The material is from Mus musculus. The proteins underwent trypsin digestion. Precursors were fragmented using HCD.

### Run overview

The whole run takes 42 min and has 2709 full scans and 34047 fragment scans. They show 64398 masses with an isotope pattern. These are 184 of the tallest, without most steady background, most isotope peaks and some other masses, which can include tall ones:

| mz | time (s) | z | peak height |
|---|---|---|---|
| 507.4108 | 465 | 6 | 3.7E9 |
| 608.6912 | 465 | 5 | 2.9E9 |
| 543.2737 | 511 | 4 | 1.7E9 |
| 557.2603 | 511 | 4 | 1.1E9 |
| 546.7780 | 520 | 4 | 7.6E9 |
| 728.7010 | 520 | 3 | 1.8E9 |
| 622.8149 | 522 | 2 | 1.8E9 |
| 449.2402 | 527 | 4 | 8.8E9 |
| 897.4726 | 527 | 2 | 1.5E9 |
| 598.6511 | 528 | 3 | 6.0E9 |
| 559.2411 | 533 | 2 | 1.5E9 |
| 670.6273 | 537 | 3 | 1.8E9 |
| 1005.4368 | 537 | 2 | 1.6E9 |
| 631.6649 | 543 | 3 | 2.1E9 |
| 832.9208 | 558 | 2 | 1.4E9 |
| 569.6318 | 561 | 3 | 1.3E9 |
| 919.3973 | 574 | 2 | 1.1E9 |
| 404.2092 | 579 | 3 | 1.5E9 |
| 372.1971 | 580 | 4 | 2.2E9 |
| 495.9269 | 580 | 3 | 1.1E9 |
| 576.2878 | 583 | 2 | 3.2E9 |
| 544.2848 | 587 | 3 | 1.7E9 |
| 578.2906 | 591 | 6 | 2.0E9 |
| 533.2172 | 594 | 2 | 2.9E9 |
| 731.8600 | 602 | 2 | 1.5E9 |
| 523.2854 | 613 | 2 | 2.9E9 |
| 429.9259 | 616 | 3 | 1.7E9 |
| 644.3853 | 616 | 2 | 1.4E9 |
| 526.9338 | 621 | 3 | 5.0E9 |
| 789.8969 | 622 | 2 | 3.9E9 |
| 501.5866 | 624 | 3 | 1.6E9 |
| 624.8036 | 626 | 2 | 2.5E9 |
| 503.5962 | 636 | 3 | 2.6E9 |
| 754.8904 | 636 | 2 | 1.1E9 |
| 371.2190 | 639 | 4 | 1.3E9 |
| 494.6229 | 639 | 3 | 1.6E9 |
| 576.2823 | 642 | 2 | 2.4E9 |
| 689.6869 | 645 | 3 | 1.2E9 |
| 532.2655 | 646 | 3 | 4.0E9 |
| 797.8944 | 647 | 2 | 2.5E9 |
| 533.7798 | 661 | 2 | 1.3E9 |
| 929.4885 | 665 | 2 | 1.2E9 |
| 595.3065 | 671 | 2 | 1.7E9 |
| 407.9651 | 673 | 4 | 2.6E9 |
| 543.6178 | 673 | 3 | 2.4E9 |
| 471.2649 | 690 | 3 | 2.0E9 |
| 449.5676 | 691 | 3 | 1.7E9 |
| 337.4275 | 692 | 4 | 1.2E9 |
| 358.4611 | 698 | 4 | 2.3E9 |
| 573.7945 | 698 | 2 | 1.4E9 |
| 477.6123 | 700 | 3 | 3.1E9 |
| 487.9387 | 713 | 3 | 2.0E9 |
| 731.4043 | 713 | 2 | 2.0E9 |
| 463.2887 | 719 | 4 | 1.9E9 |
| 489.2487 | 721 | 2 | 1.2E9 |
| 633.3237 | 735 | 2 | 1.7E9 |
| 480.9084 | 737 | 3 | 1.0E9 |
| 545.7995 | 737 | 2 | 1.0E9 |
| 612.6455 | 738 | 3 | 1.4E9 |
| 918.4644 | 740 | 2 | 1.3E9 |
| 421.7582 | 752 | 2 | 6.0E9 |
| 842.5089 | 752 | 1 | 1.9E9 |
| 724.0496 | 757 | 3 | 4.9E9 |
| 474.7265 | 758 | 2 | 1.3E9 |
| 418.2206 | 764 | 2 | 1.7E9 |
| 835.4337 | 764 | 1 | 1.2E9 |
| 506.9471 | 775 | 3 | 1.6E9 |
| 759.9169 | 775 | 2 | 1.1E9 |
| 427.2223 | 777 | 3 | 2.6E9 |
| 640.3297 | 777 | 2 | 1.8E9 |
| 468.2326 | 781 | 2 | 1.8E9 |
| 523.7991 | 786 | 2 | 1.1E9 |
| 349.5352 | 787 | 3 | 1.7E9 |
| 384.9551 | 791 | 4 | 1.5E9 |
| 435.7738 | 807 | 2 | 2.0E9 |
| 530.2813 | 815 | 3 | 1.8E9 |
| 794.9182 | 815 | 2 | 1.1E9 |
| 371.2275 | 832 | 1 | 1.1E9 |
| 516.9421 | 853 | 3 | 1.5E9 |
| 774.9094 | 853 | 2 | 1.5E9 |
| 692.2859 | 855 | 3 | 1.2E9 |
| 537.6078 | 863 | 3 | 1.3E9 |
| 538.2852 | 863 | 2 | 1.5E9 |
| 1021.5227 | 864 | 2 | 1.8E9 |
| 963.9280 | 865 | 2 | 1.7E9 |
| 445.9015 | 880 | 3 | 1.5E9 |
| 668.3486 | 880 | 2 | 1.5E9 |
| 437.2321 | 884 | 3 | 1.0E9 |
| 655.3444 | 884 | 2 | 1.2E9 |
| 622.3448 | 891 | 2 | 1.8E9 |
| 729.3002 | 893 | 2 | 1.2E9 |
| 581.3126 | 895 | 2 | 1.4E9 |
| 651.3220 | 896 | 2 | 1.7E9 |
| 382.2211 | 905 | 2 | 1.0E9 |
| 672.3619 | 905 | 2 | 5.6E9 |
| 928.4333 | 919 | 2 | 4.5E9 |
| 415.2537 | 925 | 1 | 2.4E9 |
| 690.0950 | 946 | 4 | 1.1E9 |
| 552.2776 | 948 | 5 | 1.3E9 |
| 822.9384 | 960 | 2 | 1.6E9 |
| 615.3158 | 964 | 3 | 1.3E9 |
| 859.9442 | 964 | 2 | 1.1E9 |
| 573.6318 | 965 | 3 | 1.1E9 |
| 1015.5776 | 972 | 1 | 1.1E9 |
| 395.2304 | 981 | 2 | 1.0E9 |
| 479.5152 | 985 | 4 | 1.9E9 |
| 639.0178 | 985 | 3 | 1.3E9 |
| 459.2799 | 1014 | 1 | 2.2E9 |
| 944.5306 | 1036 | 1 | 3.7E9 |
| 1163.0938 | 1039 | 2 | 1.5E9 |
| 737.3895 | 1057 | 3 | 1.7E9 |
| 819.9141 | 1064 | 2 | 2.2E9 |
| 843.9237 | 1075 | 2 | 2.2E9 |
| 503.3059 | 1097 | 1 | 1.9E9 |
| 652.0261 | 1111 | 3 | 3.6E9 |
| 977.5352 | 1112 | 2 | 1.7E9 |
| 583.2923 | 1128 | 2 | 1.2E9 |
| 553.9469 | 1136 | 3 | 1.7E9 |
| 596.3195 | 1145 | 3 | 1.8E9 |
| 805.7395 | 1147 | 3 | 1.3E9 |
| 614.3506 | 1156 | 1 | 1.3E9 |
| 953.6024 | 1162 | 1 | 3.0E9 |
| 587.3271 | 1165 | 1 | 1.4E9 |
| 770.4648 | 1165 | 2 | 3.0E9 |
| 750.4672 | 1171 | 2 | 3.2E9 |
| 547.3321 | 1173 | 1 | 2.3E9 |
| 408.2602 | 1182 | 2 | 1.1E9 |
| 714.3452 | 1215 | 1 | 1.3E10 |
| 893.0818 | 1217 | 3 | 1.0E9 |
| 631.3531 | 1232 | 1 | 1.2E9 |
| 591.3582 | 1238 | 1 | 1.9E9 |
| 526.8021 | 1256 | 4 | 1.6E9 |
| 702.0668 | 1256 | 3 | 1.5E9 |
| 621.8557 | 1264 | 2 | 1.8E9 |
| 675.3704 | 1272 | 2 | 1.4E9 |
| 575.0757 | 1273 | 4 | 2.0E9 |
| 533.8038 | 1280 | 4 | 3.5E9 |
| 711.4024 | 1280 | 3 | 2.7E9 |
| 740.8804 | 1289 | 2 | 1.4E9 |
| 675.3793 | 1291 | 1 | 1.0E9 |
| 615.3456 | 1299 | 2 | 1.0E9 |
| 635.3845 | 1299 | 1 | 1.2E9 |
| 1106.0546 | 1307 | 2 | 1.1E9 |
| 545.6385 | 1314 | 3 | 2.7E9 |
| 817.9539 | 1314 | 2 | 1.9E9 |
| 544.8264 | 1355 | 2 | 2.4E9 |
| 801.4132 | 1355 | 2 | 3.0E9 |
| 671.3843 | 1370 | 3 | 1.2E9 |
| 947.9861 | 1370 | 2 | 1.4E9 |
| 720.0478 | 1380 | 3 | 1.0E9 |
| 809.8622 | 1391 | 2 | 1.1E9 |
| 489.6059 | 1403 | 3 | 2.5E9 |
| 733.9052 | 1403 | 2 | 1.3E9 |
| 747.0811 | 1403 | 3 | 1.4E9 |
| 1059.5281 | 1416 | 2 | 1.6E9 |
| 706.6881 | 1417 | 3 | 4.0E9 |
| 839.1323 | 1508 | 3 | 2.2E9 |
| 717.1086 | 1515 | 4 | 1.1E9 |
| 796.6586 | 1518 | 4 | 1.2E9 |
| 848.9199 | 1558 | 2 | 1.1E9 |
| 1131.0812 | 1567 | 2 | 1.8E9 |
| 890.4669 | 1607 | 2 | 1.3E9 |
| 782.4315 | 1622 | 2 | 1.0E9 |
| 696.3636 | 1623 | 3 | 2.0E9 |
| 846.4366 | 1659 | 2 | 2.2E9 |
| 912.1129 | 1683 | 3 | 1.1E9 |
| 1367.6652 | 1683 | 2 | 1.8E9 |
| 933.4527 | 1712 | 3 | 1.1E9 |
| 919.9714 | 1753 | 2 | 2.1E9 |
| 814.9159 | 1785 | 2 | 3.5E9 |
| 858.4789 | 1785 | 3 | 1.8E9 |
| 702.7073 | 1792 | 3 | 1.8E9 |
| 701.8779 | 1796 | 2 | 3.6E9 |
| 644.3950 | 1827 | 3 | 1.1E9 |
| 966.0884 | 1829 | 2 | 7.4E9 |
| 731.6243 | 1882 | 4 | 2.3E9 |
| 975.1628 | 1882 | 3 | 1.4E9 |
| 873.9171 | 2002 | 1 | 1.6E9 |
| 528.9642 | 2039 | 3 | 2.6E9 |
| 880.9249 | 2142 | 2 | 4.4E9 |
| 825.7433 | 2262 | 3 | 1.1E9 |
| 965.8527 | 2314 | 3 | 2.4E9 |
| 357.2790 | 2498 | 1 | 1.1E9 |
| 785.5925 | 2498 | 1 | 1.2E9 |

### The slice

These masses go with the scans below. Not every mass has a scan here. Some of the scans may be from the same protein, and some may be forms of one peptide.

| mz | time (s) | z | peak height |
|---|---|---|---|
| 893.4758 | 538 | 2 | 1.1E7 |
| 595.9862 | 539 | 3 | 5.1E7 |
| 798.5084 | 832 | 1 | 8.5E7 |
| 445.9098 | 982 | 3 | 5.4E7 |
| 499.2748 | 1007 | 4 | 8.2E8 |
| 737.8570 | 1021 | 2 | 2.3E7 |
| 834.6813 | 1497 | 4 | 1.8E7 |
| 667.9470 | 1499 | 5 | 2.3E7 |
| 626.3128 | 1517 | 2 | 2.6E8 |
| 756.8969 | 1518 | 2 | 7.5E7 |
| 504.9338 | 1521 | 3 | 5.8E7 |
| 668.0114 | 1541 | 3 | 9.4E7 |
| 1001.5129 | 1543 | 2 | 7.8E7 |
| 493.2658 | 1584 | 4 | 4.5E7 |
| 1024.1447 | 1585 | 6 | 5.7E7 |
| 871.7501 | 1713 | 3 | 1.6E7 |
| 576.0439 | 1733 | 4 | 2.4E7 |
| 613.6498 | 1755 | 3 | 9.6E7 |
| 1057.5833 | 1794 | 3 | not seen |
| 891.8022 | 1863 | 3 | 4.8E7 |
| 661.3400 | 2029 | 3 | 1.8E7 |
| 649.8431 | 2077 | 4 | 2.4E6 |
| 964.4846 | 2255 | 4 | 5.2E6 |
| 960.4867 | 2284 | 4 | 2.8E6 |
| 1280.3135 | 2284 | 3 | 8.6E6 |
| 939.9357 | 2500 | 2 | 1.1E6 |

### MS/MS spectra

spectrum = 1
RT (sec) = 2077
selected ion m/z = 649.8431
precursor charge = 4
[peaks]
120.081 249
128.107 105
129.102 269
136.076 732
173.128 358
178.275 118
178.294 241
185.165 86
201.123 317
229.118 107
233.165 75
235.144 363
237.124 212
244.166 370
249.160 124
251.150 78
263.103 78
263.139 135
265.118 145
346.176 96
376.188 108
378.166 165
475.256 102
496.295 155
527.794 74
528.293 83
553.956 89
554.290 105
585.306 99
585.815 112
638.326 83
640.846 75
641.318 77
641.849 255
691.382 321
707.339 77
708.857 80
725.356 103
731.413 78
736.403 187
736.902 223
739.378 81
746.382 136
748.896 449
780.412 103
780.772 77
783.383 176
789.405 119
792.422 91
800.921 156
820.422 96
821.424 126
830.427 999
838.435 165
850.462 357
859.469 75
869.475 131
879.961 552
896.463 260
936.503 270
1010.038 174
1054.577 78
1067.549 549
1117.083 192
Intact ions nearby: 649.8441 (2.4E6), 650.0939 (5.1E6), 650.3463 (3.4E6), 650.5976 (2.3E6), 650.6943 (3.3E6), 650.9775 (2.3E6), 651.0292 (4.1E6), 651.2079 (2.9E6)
Explained peaks:
  120.081 Imm-F
  129.102 y(1)-H2O
  136.076 Imm-Y
  173.128 a(2)
  201.123 b(2)
  229.118 internal LD
  235.144 internal YV-CO
  237.124 internal TY-CO
  244.166 y(2)
  263.103 internal DF
  263.139 internal YV
  265.118 internal TY
  346.176 b(3)-H2O
  376.188 internal DFL
  378.166 internal YVD
  475.256 internal VDFL
  527.794 y(8)²⁺
  528.293 y(8)²⁺ iso1
  553.956 y(13)³⁺
  554.290 y(13)³⁺ iso1
  585.306 y(9)²⁺
  641.849 y(10)²⁺
  691.382 y(11)²⁺
  707.339 b(6)-H2O
  725.356 b(6)
  748.896 y(12)²⁺
  820.422 b(7)-H2O
  821.424 y(13)-H2O²⁺
  830.427 y(13)²⁺
  838.435 b(7)
  879.961 y(14)²⁺
  936.503 y(15)²⁺
  1010.038 y(16)²⁺
  1054.577 y(8)
  1067.549 y(17)²⁺
  1117.083 y(18)²⁺
Best match: VTYVDFLVYDVLDQHRIFEPK
Match probability: 0.99

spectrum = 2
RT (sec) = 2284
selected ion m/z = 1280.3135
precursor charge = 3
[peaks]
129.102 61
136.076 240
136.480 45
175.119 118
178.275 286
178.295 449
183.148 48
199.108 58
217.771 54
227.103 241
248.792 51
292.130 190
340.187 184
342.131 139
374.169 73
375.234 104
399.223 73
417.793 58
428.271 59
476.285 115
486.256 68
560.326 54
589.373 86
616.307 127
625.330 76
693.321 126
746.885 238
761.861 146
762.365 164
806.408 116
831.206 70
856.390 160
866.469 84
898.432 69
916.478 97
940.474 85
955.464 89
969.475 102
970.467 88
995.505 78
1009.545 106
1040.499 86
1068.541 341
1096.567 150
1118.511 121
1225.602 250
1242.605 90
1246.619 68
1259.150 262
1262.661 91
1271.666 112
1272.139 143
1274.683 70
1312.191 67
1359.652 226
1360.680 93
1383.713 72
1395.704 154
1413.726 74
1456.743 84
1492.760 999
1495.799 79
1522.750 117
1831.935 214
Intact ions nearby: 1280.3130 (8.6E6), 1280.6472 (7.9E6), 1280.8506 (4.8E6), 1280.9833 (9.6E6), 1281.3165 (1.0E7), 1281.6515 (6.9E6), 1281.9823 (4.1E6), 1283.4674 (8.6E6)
Explained peaks:
  136.076 Imm-Y
  175.119 y(1)
  183.148 a(2)
  199.108 internal PE-CO
  227.103 internal PE
  292.130 internal YQ
  340.187 internal PEL
  342.131 internal DPE
  374.169 internal PFE
  375.234 y(3)
  476.285 y(4)
  589.373 y(5)
  693.321 internal PFETFA
  746.885 y(13)²⁺
  806.408 b(7)
  866.469 y(7)
  916.478 y(16)²⁺
  969.475 b(8)
  995.505 y(8)
  1068.541 b(9)
  1096.567 y(9)
  1225.602 y(10)
  1242.605 y(32)³⁺
  1359.652 b(11)
  1395.704 y(12)
  1492.760 y(13)
  1522.750 b(12)
  1831.935 y(16)
Best match: IPFETFAYVYQYLSGLDPELPAVETENYLTSLR
Match probability: 0.98

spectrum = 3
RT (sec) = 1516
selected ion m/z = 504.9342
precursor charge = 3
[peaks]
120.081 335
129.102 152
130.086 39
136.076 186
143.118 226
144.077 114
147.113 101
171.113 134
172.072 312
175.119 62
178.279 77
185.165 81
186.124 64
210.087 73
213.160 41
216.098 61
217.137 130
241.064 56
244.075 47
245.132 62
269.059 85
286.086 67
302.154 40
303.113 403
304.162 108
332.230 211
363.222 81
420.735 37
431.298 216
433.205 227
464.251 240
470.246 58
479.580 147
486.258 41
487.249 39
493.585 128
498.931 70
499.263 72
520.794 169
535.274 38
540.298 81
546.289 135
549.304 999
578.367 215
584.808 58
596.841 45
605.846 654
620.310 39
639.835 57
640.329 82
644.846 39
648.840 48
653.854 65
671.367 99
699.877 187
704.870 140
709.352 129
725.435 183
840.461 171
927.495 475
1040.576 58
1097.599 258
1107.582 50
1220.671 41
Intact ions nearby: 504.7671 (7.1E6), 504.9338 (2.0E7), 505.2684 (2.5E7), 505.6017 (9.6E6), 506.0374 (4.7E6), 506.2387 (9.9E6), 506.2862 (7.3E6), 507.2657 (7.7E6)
Explained peaks:
  120.081 Imm-F
  129.102 y(1)-H2O
  130.086 y(1)-NH3
  143.118 internal IG-CO
  144.077 a(2)
  147.113 y(1)
  171.113 internal IG
  172.072 b(2)
  186.124 internal GK
  217.137 internal MI-CO
  245.132 internal MI
  286.086 b(3)-NH3
  302.154 internal GMI
  303.113 b(3)
  332.230 y(3)
  363.222 y(6)²⁺
  420.735 y(7)²⁺
  431.298 y(4)
  464.251 y(8)²⁺
  498.931 prec-H2O³⁺
  499.263 prec-NH3³⁺
  520.794 y(9)²⁺
  540.298 y(10)-H2O²⁺
  549.304 y(10)²⁺
  578.367 y(5)
  596.841 y(11)-H2O²⁺
  605.846 y(11)²⁺
  671.367 y(12)²⁺
  699.877 y(13)²⁺
  725.435 y(6)
  840.461 y(7)
  927.495 y(8)
  1040.576 y(9)
  1097.599 y(10)
Best match: NGMIGLSDFFVGKK
Match probability: 0.99

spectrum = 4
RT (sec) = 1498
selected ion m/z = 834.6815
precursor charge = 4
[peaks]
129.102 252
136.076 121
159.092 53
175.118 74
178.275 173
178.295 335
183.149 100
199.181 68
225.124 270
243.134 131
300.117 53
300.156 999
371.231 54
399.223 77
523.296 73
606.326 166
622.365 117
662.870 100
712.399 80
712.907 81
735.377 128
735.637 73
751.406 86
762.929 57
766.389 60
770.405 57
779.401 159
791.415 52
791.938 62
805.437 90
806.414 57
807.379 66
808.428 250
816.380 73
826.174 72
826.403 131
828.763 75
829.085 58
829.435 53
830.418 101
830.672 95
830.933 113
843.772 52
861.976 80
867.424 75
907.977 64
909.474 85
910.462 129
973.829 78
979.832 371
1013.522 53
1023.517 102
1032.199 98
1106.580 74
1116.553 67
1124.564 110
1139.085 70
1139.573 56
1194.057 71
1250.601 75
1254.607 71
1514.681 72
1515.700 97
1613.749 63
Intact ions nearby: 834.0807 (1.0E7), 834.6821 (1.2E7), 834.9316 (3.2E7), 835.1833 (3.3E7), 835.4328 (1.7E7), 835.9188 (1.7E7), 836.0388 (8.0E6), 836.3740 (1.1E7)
Explained peaks:
  129.102 y(1)-H2O
  136.076 Imm-Y
  225.124 b(2)-H2O
  243.134 b(2)
  300.156 b(3)
  371.231 a(4)
  399.223 b(4)
  523.296 y(4)
  622.365 y(5)
  751.406 y(6)
  805.437 b(15)²⁺
  807.379 y(14)²⁺
  808.428 y(7)
  830.418 prec-NH3⁴⁺
  830.672 prec-NH3⁴⁺ iso1
  861.976 b(16)²⁺
  909.474 y(8)
  979.832 y(26)³⁺
  1023.517 y(9)
  1106.580 b(20)²⁺
  1124.564 y(10)
  1194.057 y(21)²⁺
  1250.601 y(22)²⁺
  1514.681 y(13)
  1613.749 y(14)
Best match: [Acetyl]-SIGVPIKVLHEAEGHIVTC[Carbamidomethyl]ETNTGEVYRGK
Match probability: 0.99

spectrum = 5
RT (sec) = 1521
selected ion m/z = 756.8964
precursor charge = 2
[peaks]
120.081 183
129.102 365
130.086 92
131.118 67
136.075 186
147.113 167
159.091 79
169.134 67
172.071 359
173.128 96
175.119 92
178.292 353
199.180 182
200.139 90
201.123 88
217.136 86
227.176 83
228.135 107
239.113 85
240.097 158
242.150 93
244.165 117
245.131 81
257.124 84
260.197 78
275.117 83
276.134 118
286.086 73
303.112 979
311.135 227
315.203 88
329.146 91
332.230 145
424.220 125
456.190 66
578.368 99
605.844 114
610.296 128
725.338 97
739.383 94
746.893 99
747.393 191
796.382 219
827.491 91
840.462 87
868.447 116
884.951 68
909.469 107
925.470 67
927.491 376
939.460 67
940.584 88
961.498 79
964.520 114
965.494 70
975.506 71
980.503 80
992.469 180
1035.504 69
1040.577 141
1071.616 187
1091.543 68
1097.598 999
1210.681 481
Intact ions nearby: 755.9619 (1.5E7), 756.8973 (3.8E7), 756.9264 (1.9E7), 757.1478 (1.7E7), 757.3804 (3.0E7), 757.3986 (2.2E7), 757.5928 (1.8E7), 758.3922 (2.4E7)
Same neutral mass as scan 3, at another charge and at about the same time. Recurring here: scan 3's y(1), y(3), y(5), y(7), y(8), y(9), y(10) and y(11)²⁺.
Explained peaks:
  120.081 Imm-F
  129.102 y(1)-H2O
  130.086 y(1)-NH3
  147.113 y(1)
  172.071 b(2)
  173.128 internal LS-CO
  201.123 internal LS
  217.136 internal MI-CO
  245.131 internal MI
  275.117 a(3)
  286.086 b(3)-NH3
  303.112 b(3)
  315.203 y(3)-NH3
  332.230 y(3)
  456.190 b(5)-NH3
  578.368 y(5)
  605.844 y(11)²⁺
  840.462 y(7)
  927.491 y(8)
  1040.577 y(9)
  1097.598 y(10)
  1210.681 y(11)
Best match: NGMIGLSDFFVGKK
Match probability: 0.99

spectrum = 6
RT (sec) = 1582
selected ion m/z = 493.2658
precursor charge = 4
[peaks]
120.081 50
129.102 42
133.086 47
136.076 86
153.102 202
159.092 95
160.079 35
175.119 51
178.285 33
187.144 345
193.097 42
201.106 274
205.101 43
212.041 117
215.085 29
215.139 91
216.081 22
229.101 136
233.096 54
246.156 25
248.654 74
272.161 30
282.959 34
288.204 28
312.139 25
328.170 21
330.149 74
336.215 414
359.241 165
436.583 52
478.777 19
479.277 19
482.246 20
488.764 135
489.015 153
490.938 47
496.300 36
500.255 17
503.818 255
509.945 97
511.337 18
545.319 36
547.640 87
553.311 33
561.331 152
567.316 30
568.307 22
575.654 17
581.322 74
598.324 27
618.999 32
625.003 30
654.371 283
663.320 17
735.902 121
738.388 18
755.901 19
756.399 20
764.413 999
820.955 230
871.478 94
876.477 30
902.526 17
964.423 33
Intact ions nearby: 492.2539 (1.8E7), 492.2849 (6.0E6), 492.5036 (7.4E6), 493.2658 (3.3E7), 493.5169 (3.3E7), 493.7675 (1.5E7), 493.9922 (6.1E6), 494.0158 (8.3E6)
Explained peaks:
  136.076 Imm-Y
  159.092 Imm-W
  175.119 y(1)
  187.144 internal TL-CO
  201.106 a(2)
  205.101 internal MT-CO
  215.085 internal MT-H2O
  215.139 internal TL
  229.101 b(2)
  233.096 internal MT
  248.654 y(4)²⁺
  272.161 internal TLG
  288.204 y(2)
  312.139 b(3)-H2O
  330.149 b(3)
  336.215 y(9)³⁺
  359.241 y(3)
  436.583 y(11)³⁺
  479.277 y(4)-NH3
  482.246 b(5)-H2O
  488.764 prec-H2O⁴⁺
  489.015 prec-NH3⁴⁺
  490.938 y(12)³⁺
  496.300 y(4)
  500.255 b(5)
  503.818 y(9)²⁺
  509.945 y(13)³⁺
  547.640 y(14)³⁺
  561.331 y(10)²⁺
  581.322 y(15)³⁺
  625.003 y(16)³⁺
  654.371 y(11)²⁺
  663.320 b(6)
  735.902 y(12)²⁺
  755.901 y(13)-NH3²⁺
  756.399 y(13)-NH3²⁺ iso1
  764.413 y(13)²⁺
  820.955 y(14)²⁺
  871.478 y(15)²⁺
  964.423 b(8)
Best match: PMTLGYWDIRGLAHAIR
Match probability: 0.99

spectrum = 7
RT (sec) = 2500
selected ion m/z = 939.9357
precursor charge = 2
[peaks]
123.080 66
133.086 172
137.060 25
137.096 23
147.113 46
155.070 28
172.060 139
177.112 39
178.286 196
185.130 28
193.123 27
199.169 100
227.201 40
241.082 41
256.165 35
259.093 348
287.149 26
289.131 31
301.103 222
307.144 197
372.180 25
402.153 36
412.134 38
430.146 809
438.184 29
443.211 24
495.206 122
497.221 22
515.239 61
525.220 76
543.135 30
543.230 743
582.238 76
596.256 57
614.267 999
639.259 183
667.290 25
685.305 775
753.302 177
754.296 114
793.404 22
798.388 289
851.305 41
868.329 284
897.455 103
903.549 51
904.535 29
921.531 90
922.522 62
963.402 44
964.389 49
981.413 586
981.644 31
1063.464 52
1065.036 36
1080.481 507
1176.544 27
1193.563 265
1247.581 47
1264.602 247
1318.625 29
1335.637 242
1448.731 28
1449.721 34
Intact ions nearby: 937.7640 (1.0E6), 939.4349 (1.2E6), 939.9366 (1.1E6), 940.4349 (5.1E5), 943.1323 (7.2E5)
Explained peaks: none made
Best match: unassigned

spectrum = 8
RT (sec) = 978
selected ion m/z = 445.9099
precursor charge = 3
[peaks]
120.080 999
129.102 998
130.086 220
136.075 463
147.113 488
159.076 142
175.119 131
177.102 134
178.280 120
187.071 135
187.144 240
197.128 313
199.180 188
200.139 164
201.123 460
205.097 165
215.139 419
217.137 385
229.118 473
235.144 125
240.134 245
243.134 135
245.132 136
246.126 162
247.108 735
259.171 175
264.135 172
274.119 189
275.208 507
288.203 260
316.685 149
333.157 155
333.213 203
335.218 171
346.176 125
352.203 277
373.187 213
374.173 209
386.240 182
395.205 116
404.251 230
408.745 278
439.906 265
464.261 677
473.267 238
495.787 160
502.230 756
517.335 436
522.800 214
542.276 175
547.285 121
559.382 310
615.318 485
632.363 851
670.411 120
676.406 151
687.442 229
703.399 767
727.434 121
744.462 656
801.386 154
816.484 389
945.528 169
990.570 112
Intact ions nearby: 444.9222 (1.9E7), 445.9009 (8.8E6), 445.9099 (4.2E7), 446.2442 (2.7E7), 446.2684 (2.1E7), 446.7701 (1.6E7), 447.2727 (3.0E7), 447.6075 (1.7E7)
Explained peaks:
  129.102 y(1)-H2O
  130.086 y(1)-NH3
  136.075 Imm-Y
  147.113 y(1)
  159.076 internal AD-CO
  187.071 internal AD
  201.123 internal VE-CO
  215.139 internal EL-CO
  229.118 internal VE
  243.134 internal EL
  259.171 y(4)²⁺
  264.135 a(2)
  274.119 b(2)-H2O
  275.208 y(2)
  316.685 y(5)²⁺
  352.203 y(6)²⁺
  373.187 b(3)-H2O
  374.173 b(3)-NH3
  386.240 y(3)-H2O
  404.251 y(3)
  408.745 y(7)²⁺
  439.906 prec-H2O³⁺
  464.261 y(8)-H2O²⁺
  473.267 y(8)²⁺
  502.230 b(4)-H2O
  517.335 y(4)
  522.800 y(9)²⁺
  615.318 b(5)-H2O
  632.363 y(5)
  703.399 y(6)
  801.386 b(7)-H2O
  816.484 y(7)
  945.528 y(8)
Best match: QYVELADLEKK
Match probability: 0.99

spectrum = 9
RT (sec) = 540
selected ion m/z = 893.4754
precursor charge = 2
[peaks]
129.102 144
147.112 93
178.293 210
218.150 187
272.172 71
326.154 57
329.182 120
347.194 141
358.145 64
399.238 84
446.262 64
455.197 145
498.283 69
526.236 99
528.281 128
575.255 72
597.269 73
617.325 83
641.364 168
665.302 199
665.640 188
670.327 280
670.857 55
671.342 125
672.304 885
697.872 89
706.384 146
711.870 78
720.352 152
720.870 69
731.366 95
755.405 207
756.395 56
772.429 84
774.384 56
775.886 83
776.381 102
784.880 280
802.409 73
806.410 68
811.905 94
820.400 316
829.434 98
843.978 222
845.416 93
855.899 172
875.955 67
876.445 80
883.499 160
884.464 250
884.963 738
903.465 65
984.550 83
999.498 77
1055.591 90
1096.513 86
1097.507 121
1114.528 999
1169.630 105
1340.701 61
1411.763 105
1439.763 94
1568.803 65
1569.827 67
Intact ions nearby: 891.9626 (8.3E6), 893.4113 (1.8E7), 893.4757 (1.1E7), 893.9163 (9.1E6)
Explained peaks:
  129.102 y(1)-H2O
  147.112 y(1)
  218.150 y(2)
  329.182 y(3)-H2O
  347.194 y(3)
  399.238 b(3)
  446.262 y(4)
  528.281 b(4)
  617.325 y(6)
  641.364 b(5)
  670.857 b(12)²⁺
  711.870 b(13)-NH3²⁺
  731.366 y(7)
  755.405 b(6)
  776.381 b(14)-NH3²⁺
  802.409 y(8)
  806.410 y(15)-H2O²⁺
  811.905 b(15)-NH3²⁺
  883.499 b(7)
  884.464 prec-H2O²⁺
  884.963 prec-NH3²⁺
  903.465 y(9)
  984.550 b(8)
  1055.591 b(9)
  1169.630 b(10)
  1340.701 b(12)
  1411.763 a(13)
  1439.763 b(13)
  1568.803 b(14)
Best match: RIEELNKTANGNVEAK
Match probability: 0.99

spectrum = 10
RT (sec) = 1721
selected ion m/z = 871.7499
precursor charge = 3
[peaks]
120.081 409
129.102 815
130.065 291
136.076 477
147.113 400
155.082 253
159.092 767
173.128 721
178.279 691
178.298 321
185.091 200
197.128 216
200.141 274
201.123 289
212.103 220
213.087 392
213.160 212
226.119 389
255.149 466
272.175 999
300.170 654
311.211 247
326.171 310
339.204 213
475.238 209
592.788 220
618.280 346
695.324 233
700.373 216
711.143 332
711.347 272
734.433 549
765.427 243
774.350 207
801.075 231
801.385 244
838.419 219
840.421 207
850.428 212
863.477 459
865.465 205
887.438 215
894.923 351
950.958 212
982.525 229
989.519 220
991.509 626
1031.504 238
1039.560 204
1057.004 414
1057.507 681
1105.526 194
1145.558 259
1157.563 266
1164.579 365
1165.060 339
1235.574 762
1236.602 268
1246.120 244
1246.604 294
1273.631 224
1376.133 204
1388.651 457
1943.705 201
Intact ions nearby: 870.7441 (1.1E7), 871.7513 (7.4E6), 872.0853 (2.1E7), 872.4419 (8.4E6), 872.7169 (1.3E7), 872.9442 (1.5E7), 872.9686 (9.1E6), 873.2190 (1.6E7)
Explained peaks:
  120.081 Imm-F
  129.102 y(1)-H2O
  147.113 y(1)
  159.092 Imm-W
  272.175 a(2)
  300.170 b(2)
  326.171 internal PDI
  475.238 internal PMFV
  695.324 b(6)-H2O
  734.433 y(6)
  801.385 y(14)²⁺
  950.958 y(16)²⁺
  1031.504 y(8)
  1057.004 y(18)²⁺
  1057.507 y(18)²⁺ iso1
  1105.526 y(19)-NH3²⁺
  1145.558 y(9)
  1157.563 y(20)²⁺
  1273.631 y(11)
  1388.651 y(12)
Best match: WLSNPDIWNVDGANC[Carbamidomethyl]HPMFVLK
Match probability: 0.90
Further peaks fit a co-eluting peptide: GPAIGIDLGTTYSC[Carbamidomethyl]VGVFQHGKVEIIANDQGNR (4+), giving b(2) 155.082, b(3) 226.119, b(4) 339.204, y(7) 774.350, y(8) 887.438

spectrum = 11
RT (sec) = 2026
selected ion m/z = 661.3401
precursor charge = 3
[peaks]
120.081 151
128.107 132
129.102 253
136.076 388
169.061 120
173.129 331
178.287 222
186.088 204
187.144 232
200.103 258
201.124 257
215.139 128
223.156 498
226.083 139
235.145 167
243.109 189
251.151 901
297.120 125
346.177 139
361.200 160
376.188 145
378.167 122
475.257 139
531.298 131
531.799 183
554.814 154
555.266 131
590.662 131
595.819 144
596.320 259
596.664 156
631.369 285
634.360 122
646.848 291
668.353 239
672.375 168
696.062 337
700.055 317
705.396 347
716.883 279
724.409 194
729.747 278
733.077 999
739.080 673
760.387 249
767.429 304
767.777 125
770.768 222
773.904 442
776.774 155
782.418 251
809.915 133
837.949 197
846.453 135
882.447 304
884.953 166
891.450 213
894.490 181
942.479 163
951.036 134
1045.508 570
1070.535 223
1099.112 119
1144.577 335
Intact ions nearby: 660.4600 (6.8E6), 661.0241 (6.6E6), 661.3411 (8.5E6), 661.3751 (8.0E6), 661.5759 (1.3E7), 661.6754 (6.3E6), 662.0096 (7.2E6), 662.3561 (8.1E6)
Compared with scan 1, the neutral mass is about 614.34 Da lighter. Recurring here: scan 1's b(2). Shifted by that mass, divided by the ion's charge: that scan's y(17)²⁺ to 760.387 (y(12)²⁺ here), y(18)²⁺ to 809.915 (y(13)²⁺ here).
Explained peaks:
  120.081 Imm-F
  136.076 Imm-Y
  173.129 a(2)
  201.124 b(2)
  346.177 b(3)-H2O
  376.188 internal DFL
  378.167 internal YVD
  475.257 internal VDFL
  555.266 y(4)
  668.353 y(5)
  760.387 y(12)²⁺
  767.429 y(6)
  809.915 y(13)²⁺
  882.447 y(7)
  891.450 y(14)²⁺
  1045.508 y(8)
  1144.577 y(9)
Best match: VTYVDFLVYDVLDQHR
Match probability: 0.99

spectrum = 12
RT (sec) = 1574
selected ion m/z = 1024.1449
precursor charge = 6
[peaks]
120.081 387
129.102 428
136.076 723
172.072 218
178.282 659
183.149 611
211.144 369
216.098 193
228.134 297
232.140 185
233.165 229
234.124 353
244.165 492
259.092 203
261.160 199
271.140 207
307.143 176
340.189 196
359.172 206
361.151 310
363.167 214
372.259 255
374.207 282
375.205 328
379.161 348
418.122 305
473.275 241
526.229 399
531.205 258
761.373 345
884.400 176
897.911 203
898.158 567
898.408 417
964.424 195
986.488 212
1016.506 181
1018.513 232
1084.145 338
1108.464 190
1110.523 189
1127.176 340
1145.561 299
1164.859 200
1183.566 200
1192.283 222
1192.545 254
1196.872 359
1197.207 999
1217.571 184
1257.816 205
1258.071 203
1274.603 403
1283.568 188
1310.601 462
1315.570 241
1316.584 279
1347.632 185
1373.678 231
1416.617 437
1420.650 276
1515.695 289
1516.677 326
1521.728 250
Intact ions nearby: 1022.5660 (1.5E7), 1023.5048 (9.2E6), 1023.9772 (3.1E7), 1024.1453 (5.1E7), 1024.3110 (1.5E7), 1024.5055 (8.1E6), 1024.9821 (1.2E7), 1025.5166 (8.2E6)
Explained peaks: none made
Best match: none found

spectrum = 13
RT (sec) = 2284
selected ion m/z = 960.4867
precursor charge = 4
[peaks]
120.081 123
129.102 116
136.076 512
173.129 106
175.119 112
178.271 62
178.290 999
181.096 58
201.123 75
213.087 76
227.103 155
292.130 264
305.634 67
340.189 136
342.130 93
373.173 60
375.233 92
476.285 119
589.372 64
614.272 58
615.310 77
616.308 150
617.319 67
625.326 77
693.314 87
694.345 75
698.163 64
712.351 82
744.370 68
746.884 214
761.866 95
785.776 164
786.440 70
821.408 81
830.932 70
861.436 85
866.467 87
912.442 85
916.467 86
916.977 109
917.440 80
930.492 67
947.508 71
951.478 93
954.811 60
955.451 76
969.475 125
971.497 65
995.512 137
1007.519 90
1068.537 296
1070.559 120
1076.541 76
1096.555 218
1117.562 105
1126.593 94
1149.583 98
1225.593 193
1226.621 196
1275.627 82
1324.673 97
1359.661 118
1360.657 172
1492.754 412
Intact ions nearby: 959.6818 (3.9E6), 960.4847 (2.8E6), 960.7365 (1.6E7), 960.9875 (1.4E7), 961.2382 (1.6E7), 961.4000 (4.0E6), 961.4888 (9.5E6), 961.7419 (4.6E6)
The same neutral mass as scan 2, in a different charge state and at about the same time. Shared peaks include that scan's y(5), y(7), y(8), y(9), y(10), y(13), y(13)²⁺ and y(16)²⁺.
Explained peaks:
  120.081 Imm-F
  136.076 Imm-Y
  175.119 y(1)
  342.130 internal DPE
  373.173 internal SGLD
  375.233 y(3)
  476.285 y(4)
  589.372 y(5)
  746.884 y(13)²⁺
  866.467 y(7)
  916.467 y(16)²⁺
  916.977 y(16)²⁺ iso1
  951.478 b(8)-H2O
  969.475 b(8)
  995.512 y(8)
  1068.537 b(9)
  1096.555 y(9)
  1225.593 y(10)
  1324.673 y(11)
  1359.661 b(11)
  1360.657 b(11) iso1
  1492.754 y(13)
Best match: IPFETFAYVYQYLSGLDPELPAVETENYLTSLR
Match probability: 0.90

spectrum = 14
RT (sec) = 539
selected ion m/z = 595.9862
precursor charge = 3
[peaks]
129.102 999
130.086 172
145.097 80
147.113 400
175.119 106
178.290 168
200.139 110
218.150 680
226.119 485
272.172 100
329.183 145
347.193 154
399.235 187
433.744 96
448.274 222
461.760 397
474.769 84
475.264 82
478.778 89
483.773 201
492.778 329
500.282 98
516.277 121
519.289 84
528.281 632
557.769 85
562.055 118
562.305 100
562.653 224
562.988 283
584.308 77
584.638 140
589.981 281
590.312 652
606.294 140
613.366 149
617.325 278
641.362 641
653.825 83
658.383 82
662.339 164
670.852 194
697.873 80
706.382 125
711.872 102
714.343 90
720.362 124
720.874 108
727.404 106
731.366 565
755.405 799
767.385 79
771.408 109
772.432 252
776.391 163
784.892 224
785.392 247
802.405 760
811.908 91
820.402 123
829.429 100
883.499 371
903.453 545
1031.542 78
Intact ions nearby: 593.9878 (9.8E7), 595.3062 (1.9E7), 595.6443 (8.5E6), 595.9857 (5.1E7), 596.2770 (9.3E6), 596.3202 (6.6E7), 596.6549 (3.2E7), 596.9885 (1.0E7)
The same neutral mass as scan 9, at another charge and at about the same time. Recurring here: that scan's b(12)²⁺, y(1), y(2), y(3), y(6), y(7), y(8) and y(9).
Explained peaks:
  129.102 y(1)-H2O
  130.086 y(1)-NH3
  147.113 y(1)
  200.139 y(2)-H2O
  218.150 y(2)
  329.183 y(3)-H2O
  347.193 y(3)
  399.235 b(3)
  433.744 b(7)-NH3²⁺
  483.773 b(8)-H2O²⁺
  492.778 b(8)²⁺
  500.282 a(4)
  516.277 y(10)²⁺
  519.289 b(9)-H2O²⁺
  528.281 b(4)
  589.981 prec-H2O³⁺
  590.312 prec-NH3³⁺
  613.366 a(5)
  617.325 y(6)
  641.362 b(5)
  662.339 b(12)-NH3²⁺
  670.852 b(12)²⁺
  711.872 b(13)-NH3²⁺
  714.343 y(7)-NH3
  731.366 y(7)
  755.405 b(6)
  776.391 b(14)-NH3²⁺
  802.405 y(8)
  811.908 b(15)-NH3²⁺
  883.499 b(7)
  903.453 y(9)
  1031.542 y(10)
Best match: RIEELNKTANGNVEAK
Match probability: 0.99

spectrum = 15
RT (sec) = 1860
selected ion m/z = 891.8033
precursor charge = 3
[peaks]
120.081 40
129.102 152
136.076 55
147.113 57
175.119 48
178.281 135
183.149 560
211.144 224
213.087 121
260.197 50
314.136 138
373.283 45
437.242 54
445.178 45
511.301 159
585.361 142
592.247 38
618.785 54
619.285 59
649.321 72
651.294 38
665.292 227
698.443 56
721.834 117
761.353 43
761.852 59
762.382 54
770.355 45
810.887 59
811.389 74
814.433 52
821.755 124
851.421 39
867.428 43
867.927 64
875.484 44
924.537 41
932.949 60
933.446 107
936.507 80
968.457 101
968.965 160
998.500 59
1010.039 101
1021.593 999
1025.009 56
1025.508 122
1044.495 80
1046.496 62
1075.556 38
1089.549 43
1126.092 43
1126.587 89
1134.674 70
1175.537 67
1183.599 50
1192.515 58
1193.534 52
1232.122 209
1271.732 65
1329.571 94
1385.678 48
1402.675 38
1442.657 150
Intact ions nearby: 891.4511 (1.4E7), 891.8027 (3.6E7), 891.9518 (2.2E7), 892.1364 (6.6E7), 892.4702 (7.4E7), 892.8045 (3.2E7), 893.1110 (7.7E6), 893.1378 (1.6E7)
Explained peaks:
  120.081 Imm-F
  129.102 y(1)-H2O
  147.113 y(1)
  183.149 a(2)
  211.144 b(2)
  213.087 internal PD
  260.197 y(2)
  314.136 internal PDT
  373.283 y(3)
  437.242 internal IPPE
  445.178 internal PDTM
  511.301 y(9)²⁺
  585.361 y(5)
  592.247 internal PDTMF
  649.321 internal PPELPD
  698.443 y(6)
  761.353 b(13)-H2O²⁺
  761.852 b(13)-NH3²⁺
  770.355 b(13)²⁺
  821.755 y(21)³⁺
  924.537 y(8)
  936.507 y(16)²⁺
  1010.039 y(17)²⁺
  1021.593 y(9)
  1075.556 y(18)²⁺
  1126.092 y(19)²⁺
  1126.587 y(19)²⁺ iso1
  1134.674 y(10)
  1183.599 y(20)²⁺
  1232.122 y(21)²⁺
  1271.732 y(11)
Best match: PLPDTMFC[Carbamidomethyl]AQQIHIPPELPDILK
Match probability: 0.90

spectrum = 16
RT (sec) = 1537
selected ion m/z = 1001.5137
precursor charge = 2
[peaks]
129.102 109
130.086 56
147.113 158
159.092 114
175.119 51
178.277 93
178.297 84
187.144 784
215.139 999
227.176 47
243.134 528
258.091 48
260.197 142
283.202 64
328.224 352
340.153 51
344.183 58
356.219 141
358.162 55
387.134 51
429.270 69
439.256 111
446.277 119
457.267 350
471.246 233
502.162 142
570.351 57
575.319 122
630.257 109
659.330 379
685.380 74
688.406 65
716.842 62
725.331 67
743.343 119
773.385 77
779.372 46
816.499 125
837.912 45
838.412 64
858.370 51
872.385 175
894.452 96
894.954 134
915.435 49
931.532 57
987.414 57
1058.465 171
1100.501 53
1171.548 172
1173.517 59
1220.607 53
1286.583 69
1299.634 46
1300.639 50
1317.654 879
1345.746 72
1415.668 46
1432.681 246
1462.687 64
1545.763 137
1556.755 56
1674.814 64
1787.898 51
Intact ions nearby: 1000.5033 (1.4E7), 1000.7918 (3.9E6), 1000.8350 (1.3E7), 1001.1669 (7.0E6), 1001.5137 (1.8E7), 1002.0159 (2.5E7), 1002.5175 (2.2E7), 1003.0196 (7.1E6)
Explained peaks:
  129.102 y(1)-H2O
  130.086 y(1)-NH3
  147.113 y(1)
  159.092 Imm-W
  187.144 a(2)
  215.139 b(2)
  227.176 internal IL
  243.134 internal LE
  258.091 internal PC[Carbamidomethyl]
  260.197 y(2)
  328.224 b(3)
  340.153 internal ELD-H2O
  356.219 internal ILE
  358.162 internal ELD
  387.134 internal PC[Carbamidomethyl]E
  429.270 a(4)
  439.256 b(4)-H2O
  446.277 y(3)
  457.267 b(4)
  471.246 internal LELD
  502.162 internal DPC[Carbamidomethyl]E
  570.351 b(5)
  575.319 y(4)
  630.257 internal PC[Carbamidomethyl]EDK
  659.330 y(10)²⁺
  685.380 b(6)
  688.406 y(5)
  716.842 y(11)²⁺
  743.343 internal PC[Carbamidomethyl]EDKI
  773.385 y(12)²⁺
  816.499 y(6)
  837.912 y(13)²⁺
  838.412 y(13)²⁺ iso1
  894.452 y(14)²⁺
  894.954 y(14)²⁺ iso1
  931.532 y(7)
  1220.607 y(9)
  1299.634 y(10)-H2O
  1300.639 y(10)-NH3
  1317.654 y(10)
  1415.668 y(11)-NH3
  1432.681 y(11)
  1545.763 y(12)
  1556.755 b(13)
  1674.814 y(13)
  1787.898 y(14)
Best match: TILELDPC[Carbamidomethyl]EDKIEWIK
Match probability: 0.99

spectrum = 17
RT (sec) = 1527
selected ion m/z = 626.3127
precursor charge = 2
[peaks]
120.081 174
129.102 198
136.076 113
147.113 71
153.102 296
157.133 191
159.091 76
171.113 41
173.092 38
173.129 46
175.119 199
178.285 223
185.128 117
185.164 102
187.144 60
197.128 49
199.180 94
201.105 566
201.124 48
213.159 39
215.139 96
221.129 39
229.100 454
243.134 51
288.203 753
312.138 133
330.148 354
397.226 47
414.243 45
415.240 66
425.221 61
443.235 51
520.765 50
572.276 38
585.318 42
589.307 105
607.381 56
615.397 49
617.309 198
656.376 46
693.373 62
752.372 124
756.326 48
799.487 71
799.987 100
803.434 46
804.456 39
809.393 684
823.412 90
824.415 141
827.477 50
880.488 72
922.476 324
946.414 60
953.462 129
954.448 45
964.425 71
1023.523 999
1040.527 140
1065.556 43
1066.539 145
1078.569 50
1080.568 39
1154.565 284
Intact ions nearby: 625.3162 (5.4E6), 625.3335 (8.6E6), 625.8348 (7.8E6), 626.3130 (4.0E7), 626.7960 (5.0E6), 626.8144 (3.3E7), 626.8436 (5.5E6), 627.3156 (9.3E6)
Against scan 6, this peptide measures about 718.42 Da lighter. Shared peaks include that scan's b(2), b(3), b(8), y(1) and y(2).
Explained peaks:
  136.076 Imm-Y
  159.091 Imm-W
  171.113 internal LG
  175.119 y(1)
  187.144 internal TL-CO
  197.128 internal TL-H2O
  201.105 a(2)
  215.139 internal TL
  229.100 b(2)
  288.203 y(2)
  312.138 b(3)-H2O
  330.148 b(3)
  415.240 a(4)
  425.221 b(4)-H2O
  443.235 b(4)
  589.307 y(4)
  617.309 prec-H2O²⁺
  752.372 y(5)
  809.393 y(6)
  922.476 y(7)
  946.414 b(8)-H2O
  964.425 b(8)
  1023.523 y(8)
  1154.565 y(9)
Best match: PMTLGYWDIR
Match probability: 0.99

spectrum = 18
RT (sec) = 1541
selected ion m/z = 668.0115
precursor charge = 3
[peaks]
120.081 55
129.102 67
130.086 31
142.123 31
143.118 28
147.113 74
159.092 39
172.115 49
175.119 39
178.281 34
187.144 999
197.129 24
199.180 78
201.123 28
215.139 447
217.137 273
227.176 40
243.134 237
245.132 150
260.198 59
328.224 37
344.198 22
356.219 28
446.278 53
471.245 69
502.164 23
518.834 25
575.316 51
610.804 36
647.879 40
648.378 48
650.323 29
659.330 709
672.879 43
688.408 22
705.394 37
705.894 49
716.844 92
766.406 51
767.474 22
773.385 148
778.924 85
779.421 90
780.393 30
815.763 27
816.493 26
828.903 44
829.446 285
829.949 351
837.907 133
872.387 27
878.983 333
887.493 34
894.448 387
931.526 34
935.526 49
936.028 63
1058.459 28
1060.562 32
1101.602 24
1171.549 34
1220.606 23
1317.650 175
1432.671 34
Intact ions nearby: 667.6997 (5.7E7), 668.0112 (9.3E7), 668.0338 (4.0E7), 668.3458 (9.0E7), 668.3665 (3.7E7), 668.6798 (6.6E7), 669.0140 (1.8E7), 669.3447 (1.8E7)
Same neutral mass as scan 16, in a different charge state and at about the same time. The peaks in common include scan 16's y(9), y(10), y(10)²⁺, y(11), y(11)²⁺, y(12)²⁺, y(13)²⁺ and y(14)²⁺.
Explained peaks:
  129.102 y(1)-H2O
  130.086 y(1)-NH3
  147.113 y(1)
  159.092 Imm-W
  187.144 a(2)
  197.129 b(2)-H2O
  199.180 internal IL-CO
  215.139 b(2)
  227.176 internal IL
  243.134 internal LE
  260.198 y(2)
  328.224 b(3)
  356.219 internal ILE
  446.278 y(3)
  471.245 internal LELD
  502.164 internal DPC[Carbamidomethyl]E
  575.316 y(4)
  610.804 y(9)²⁺
  650.323 y(10)-H2O²⁺
  659.330 y(10)²⁺
  688.408 y(5)
  716.844 y(11)²⁺
  773.385 y(12)²⁺
  816.493 y(6)
  828.903 y(13)-H2O²⁺
  837.907 y(13)²⁺
  894.448 y(14)²⁺
  931.526 y(7)
  1060.562 y(8)
  1220.606 y(9)
  1317.650 y(10)
  1432.671 y(11)
Best match: TILELDPC[Carbamidomethyl]EDKIEWIK
Match probability: 0.99

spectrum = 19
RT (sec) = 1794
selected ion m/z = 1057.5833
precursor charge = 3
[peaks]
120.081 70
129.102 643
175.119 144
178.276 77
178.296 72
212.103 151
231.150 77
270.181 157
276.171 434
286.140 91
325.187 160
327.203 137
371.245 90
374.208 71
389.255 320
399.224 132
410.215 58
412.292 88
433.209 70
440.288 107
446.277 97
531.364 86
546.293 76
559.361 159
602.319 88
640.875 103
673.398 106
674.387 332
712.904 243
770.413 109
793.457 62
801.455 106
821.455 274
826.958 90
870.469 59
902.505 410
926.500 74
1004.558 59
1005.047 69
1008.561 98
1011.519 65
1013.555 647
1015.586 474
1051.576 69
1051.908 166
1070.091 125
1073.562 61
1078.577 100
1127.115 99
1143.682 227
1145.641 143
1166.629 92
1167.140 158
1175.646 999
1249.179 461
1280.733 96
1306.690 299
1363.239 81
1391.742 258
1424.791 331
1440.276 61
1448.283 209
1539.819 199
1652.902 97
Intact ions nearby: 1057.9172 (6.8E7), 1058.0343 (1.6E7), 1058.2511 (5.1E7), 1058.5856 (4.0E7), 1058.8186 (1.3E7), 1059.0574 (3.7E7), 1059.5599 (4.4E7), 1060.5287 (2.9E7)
Explained peaks:
  120.081 Imm-F
  175.119 y(1)
  212.103 internal PN
  276.171 b(2)
  286.140 internal GLD
  325.187 internal PNL
  371.245 b(3)-H2O
  374.208 internal LPY
  389.255 b(3)
  399.224 internal LGLD
  410.215 internal GSHK
  412.292 internal KLGL
  433.209 internal GLDF
  446.277 b(4)
  531.364 a(5)
  559.361 b(5)
  602.319 internal PYLID
  640.875 y(11)²⁺
  673.398 y(6)
  674.387 b(6)
  712.904 y(13)²⁺
  770.413 y(14)²⁺
  793.457 a(7)
  801.455 y(7)
  821.455 b(7)
  826.958 y(15)²⁺
  902.505 y(8)
  1004.558 y(18)-H2O²⁺
  1005.047 y(18)-NH3²⁺
  1008.561 y(27)³⁺
  1013.555 y(18)²⁺
  1015.586 y(9)
  1051.576 prec-H2O³⁺
  1051.908 prec-NH3³⁺
  1070.091 y(19)²⁺
  1078.577 b(19)²⁺
  1127.115 y(20)²⁺
  1143.682 y(10)
  1145.641 b(10)
  1166.629 y(21)-H2O²⁺
  1167.140 y(21)-NH3²⁺
  1175.646 y(21)²⁺
  1249.179 y(22)²⁺
  1280.733 y(11)
  1306.690 y(23)²⁺
  1363.239 y(24)²⁺
  1391.742 y(25)²⁺
  1424.791 y(13)
  1448.283 y(26)²⁺
  1539.819 y(14)
  1652.902 y(15)
Best match: FKLGLDFPNLPYLIDGSHKITQSNAILR
Match probability: 0.99

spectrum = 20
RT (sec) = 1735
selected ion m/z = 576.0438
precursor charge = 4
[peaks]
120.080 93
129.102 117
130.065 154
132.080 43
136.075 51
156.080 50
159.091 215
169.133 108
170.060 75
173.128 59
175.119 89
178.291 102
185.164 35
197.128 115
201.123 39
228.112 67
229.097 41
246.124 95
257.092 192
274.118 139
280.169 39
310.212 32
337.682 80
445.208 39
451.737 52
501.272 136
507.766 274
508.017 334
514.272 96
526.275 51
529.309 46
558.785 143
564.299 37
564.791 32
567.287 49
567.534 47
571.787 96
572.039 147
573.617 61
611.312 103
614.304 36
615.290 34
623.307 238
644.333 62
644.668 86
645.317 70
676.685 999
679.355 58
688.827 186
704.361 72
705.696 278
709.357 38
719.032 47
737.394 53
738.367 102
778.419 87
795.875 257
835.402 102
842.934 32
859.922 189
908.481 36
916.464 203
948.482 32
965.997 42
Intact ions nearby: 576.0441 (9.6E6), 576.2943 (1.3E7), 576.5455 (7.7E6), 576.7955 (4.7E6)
Explained peaks:
  159.091 Imm-W
  169.133 internal PV-CO
  175.119 y(1)
  197.128 internal PV
  246.124 a(2)
  274.118 b(2)
  280.169 y(4)²⁺
  310.212 internal PVI
  337.682 y(5)²⁺
  451.737 y(7)²⁺
  501.272 y(8)²⁺
  507.766 y(17)⁴⁺
  508.017 y(17)⁴⁺ iso1
  558.785 y(9)²⁺
  571.787 prec-NH3⁴⁺
  572.039 prec-NH3⁴⁺ iso1
  573.617 y(14)³⁺
  611.312 y(15)³⁺
  614.304 y(10)-H2O²⁺
  623.307 y(10)²⁺
  644.333 y(16)³⁺
  644.668 y(16)³⁺ iso1
  676.685 y(17)³⁺
  688.827 y(11)²⁺
  705.696 y(18)³⁺
  738.367 y(12)²⁺
  795.875 y(13)²⁺
  859.922 y(14)²⁺
  908.481 b(8)-NH3
  916.464 y(15)²⁺
  965.997 y(16)²⁺
Best match: WSPVIKDVMEDVVEDRLDR
Match probability: 0.99

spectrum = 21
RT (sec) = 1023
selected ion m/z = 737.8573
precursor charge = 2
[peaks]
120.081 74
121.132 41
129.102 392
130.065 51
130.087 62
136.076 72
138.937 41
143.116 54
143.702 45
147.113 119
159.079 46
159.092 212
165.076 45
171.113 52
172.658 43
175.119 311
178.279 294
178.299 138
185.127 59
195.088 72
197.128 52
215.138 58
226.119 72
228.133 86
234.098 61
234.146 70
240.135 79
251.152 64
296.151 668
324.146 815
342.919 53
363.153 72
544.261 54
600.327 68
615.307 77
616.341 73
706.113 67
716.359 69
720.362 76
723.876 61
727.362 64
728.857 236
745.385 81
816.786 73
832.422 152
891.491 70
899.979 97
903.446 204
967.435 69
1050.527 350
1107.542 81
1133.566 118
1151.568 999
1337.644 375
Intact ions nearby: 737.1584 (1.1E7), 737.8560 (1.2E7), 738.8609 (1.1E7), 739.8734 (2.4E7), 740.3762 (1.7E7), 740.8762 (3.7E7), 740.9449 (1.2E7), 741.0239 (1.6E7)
Explained peaks:
  120.081 Imm-F
  159.092 Imm-W
  175.119 y(1)
  185.127 internal LA
  296.151 a(2)
  324.146 b(2)
  616.341 y(5)
  728.857 prec-H2O²⁺
  745.385 y(6)
  832.422 y(7)
  903.446 y(8)
  1050.527 y(9)
  1133.566 y(10)-H2O
  1151.568 y(10)
  1337.644 y(11)
Best match: HWTFASEEQLAR
Match probability: 0.99

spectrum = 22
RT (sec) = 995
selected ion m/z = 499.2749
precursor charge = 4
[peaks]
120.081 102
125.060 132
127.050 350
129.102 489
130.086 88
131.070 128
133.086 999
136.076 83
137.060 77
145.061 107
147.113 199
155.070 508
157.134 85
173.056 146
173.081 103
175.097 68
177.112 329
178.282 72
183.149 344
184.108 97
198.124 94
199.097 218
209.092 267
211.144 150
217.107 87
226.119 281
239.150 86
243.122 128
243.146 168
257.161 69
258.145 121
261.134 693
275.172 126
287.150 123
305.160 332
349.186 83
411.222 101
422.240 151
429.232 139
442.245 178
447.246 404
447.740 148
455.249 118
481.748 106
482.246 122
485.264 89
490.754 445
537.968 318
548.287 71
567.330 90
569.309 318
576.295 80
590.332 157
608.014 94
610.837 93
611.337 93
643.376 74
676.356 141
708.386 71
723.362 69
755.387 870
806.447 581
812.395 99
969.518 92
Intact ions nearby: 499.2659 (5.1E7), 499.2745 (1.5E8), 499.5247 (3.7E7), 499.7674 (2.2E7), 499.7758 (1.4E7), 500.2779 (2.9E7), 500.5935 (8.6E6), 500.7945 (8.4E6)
Explained peaks:
  129.102 y(1)-H2O
  130.086 y(1)-NH3
  145.061 a(2)
  147.113 y(1)
  173.056 b(2)
  257.161 y(2)-H2O
  258.145 y(2)-NH3
  275.172 y(2)
  537.968 y(14)³⁺
  608.014 y(16)³⁺
  610.837 b(11)²⁺
  611.337 b(11)²⁺ iso1
  643.376 y(6)
  676.356 b(12)²⁺
  708.386 y(12)²⁺
  806.447 y(14)²⁺
Best match: GDPLPVKDRIEMPVATQK
Match probability: 0.90
Further peaks fit a co-eluting peptide: NKWFFQK (2+), giving b(2) 243.146, y(3) 422.240, y(4) 569.309, b(4) 576.295, b(5) 723.362, y(5) 755.387

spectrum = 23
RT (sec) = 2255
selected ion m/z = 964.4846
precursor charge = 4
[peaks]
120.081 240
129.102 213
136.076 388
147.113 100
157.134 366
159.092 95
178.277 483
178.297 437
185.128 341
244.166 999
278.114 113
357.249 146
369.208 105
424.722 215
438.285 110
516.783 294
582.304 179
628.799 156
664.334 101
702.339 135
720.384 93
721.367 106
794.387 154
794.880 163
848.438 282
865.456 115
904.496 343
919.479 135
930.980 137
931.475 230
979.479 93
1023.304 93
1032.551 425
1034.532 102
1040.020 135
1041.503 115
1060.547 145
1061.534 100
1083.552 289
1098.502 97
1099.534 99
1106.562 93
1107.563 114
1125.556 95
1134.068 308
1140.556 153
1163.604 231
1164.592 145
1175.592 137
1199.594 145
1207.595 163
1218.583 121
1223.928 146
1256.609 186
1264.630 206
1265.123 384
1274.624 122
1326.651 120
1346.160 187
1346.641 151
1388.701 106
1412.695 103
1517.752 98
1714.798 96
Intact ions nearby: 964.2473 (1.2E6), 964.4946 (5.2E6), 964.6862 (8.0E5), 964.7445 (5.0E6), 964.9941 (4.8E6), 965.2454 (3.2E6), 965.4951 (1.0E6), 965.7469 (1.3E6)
Explained peaks:
  120.081 Imm-F
  129.102 y(1)-H2O
  136.076 Imm-Y
  147.113 y(1)
  157.134 a(2)
  185.128 b(2)
  244.166 y(2)
  278.114 internal YN
  357.249 y(3)
  438.285 b(4)
  516.783 b(10)²⁺
  582.304 b(11)²⁺
  794.387 b(14)²⁺
  865.456 y(15)²⁺
  904.496 b(9)
  930.980 y(16)²⁺
  931.475 y(16)²⁺ iso1
  1032.551 b(10)
  1040.020 y(18)²⁺
  1083.552 y(19)²⁺
  1125.556 y(20)-NH3²⁺
  1134.068 y(20)²⁺
  1163.604 b(11)
  1175.592 y(10)
  1207.595 y(21)²⁺
  1223.928 y(32)³⁺
  1264.630 y(22)²⁺
  1265.123 y(22)²⁺ iso1
  1326.651 b(12)
  1346.160 y(23)²⁺
  1517.752 y(13)
Best match: IAPRPPNSAQMYNFTSFAMVLNEVDKEMESVIPK with an M+1 precursor
Match probability: 0.98

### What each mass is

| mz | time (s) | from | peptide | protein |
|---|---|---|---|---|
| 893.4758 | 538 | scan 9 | RIEELNKTANGNVEAK | Mta2 (or a close relative) |
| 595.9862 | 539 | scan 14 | RIEELNKTANGNVEAK | Mta2 (or a close relative) |
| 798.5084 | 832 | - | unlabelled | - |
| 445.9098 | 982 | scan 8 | QYVELADLEKK | Ropn1l |
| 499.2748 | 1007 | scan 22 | GDPLPVKDRIEMPVATQK | Ropn1l |
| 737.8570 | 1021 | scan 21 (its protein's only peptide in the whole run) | HWTFASEEQLAR | Ccnh (rests on one peptide) |
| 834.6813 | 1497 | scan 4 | [Acetyl]-SIGVPIKVLHEAEGHIVTC[Carbamidomethyl]ETNTGEVYRGK | Snrpd3 |
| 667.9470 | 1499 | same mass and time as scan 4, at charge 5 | [Acetyl]-SIGVPIKVLHEAEGHIVTC[Carbamidomethyl]ETNTGEVYRGK | Snrpd3 |
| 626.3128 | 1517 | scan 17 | PMTLGYWDIR | Gstm2 (or a close relative) |
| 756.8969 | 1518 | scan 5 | NGMIGLSDFFVGKK | Ropn1l |
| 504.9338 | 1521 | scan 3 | NGMIGLSDFFVGKK | Ropn1l |
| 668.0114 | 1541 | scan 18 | TILELDPC[Carbamidomethyl]EDKIEWIK | Ropn1l |
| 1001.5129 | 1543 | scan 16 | TILELDPC[Carbamidomethyl]EDKIEWIK | Ropn1l |
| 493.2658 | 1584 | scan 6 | PMTLGYWDIRGLAHAIR | Gstm2 (or a close relative) |
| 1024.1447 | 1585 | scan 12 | unlabelled | - |
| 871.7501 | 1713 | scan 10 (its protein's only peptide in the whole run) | WLSNPDIWNVDGANC[Carbamidomethyl]HPMFVLK | Gtsf1l (rests on one peptide) |
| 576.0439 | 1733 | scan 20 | WSPVIKDVMEDVVEDRLDR | Stxbp2 |
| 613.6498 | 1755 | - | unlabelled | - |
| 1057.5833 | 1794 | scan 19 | FKLGLDFPNLPYLIDGSHKITQSNAILR | Gstm2 (or a close relative) |
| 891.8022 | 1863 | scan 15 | PLPDTMFC[Carbamidomethyl]AQQIHIPPELPDILK | Ropn1l |
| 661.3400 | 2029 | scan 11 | VTYVDFLVYDVLDQHR | Gstm2 |
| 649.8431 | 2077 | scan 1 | VTYVDFLVYDVLDQHRIFEPK | Gstm2 |
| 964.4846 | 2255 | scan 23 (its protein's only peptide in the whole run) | IAPRPPNSAQMYNFTSFAMVLNEVDKEMESVIPK with an M+1 precursor | Osbpl1a (rests on one peptide) |
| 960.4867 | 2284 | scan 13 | IPFETFAYVYQYLSGLDPELPAVETENYLTSLR | Ropn1l |
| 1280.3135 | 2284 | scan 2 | IPFETFAYVYQYLSGLDPELPAVETENYLTSLR | Ropn1l |
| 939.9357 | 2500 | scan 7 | unlabelled | - |

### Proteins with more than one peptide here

- Scans 1, 6, 11, 17 and 19: 5 peptides of Glutathione S-transferase Mu 2 (Gstm2, P15626). These scans cover residues 2-18, 51-78 and 153-173 of its 218 residues. 3 of the peptides could also come from a close relative.
- Scans 2, 3, 5, 8, 13, 15, 16, 18 and 22: 6 peptides of Ropporin-1-like protein (Ropn1l, Q9EQ00). These scans cover residues 2-24, 52-69, 90-100, 113-128, 163-195 and 203-216 of its 218 residues.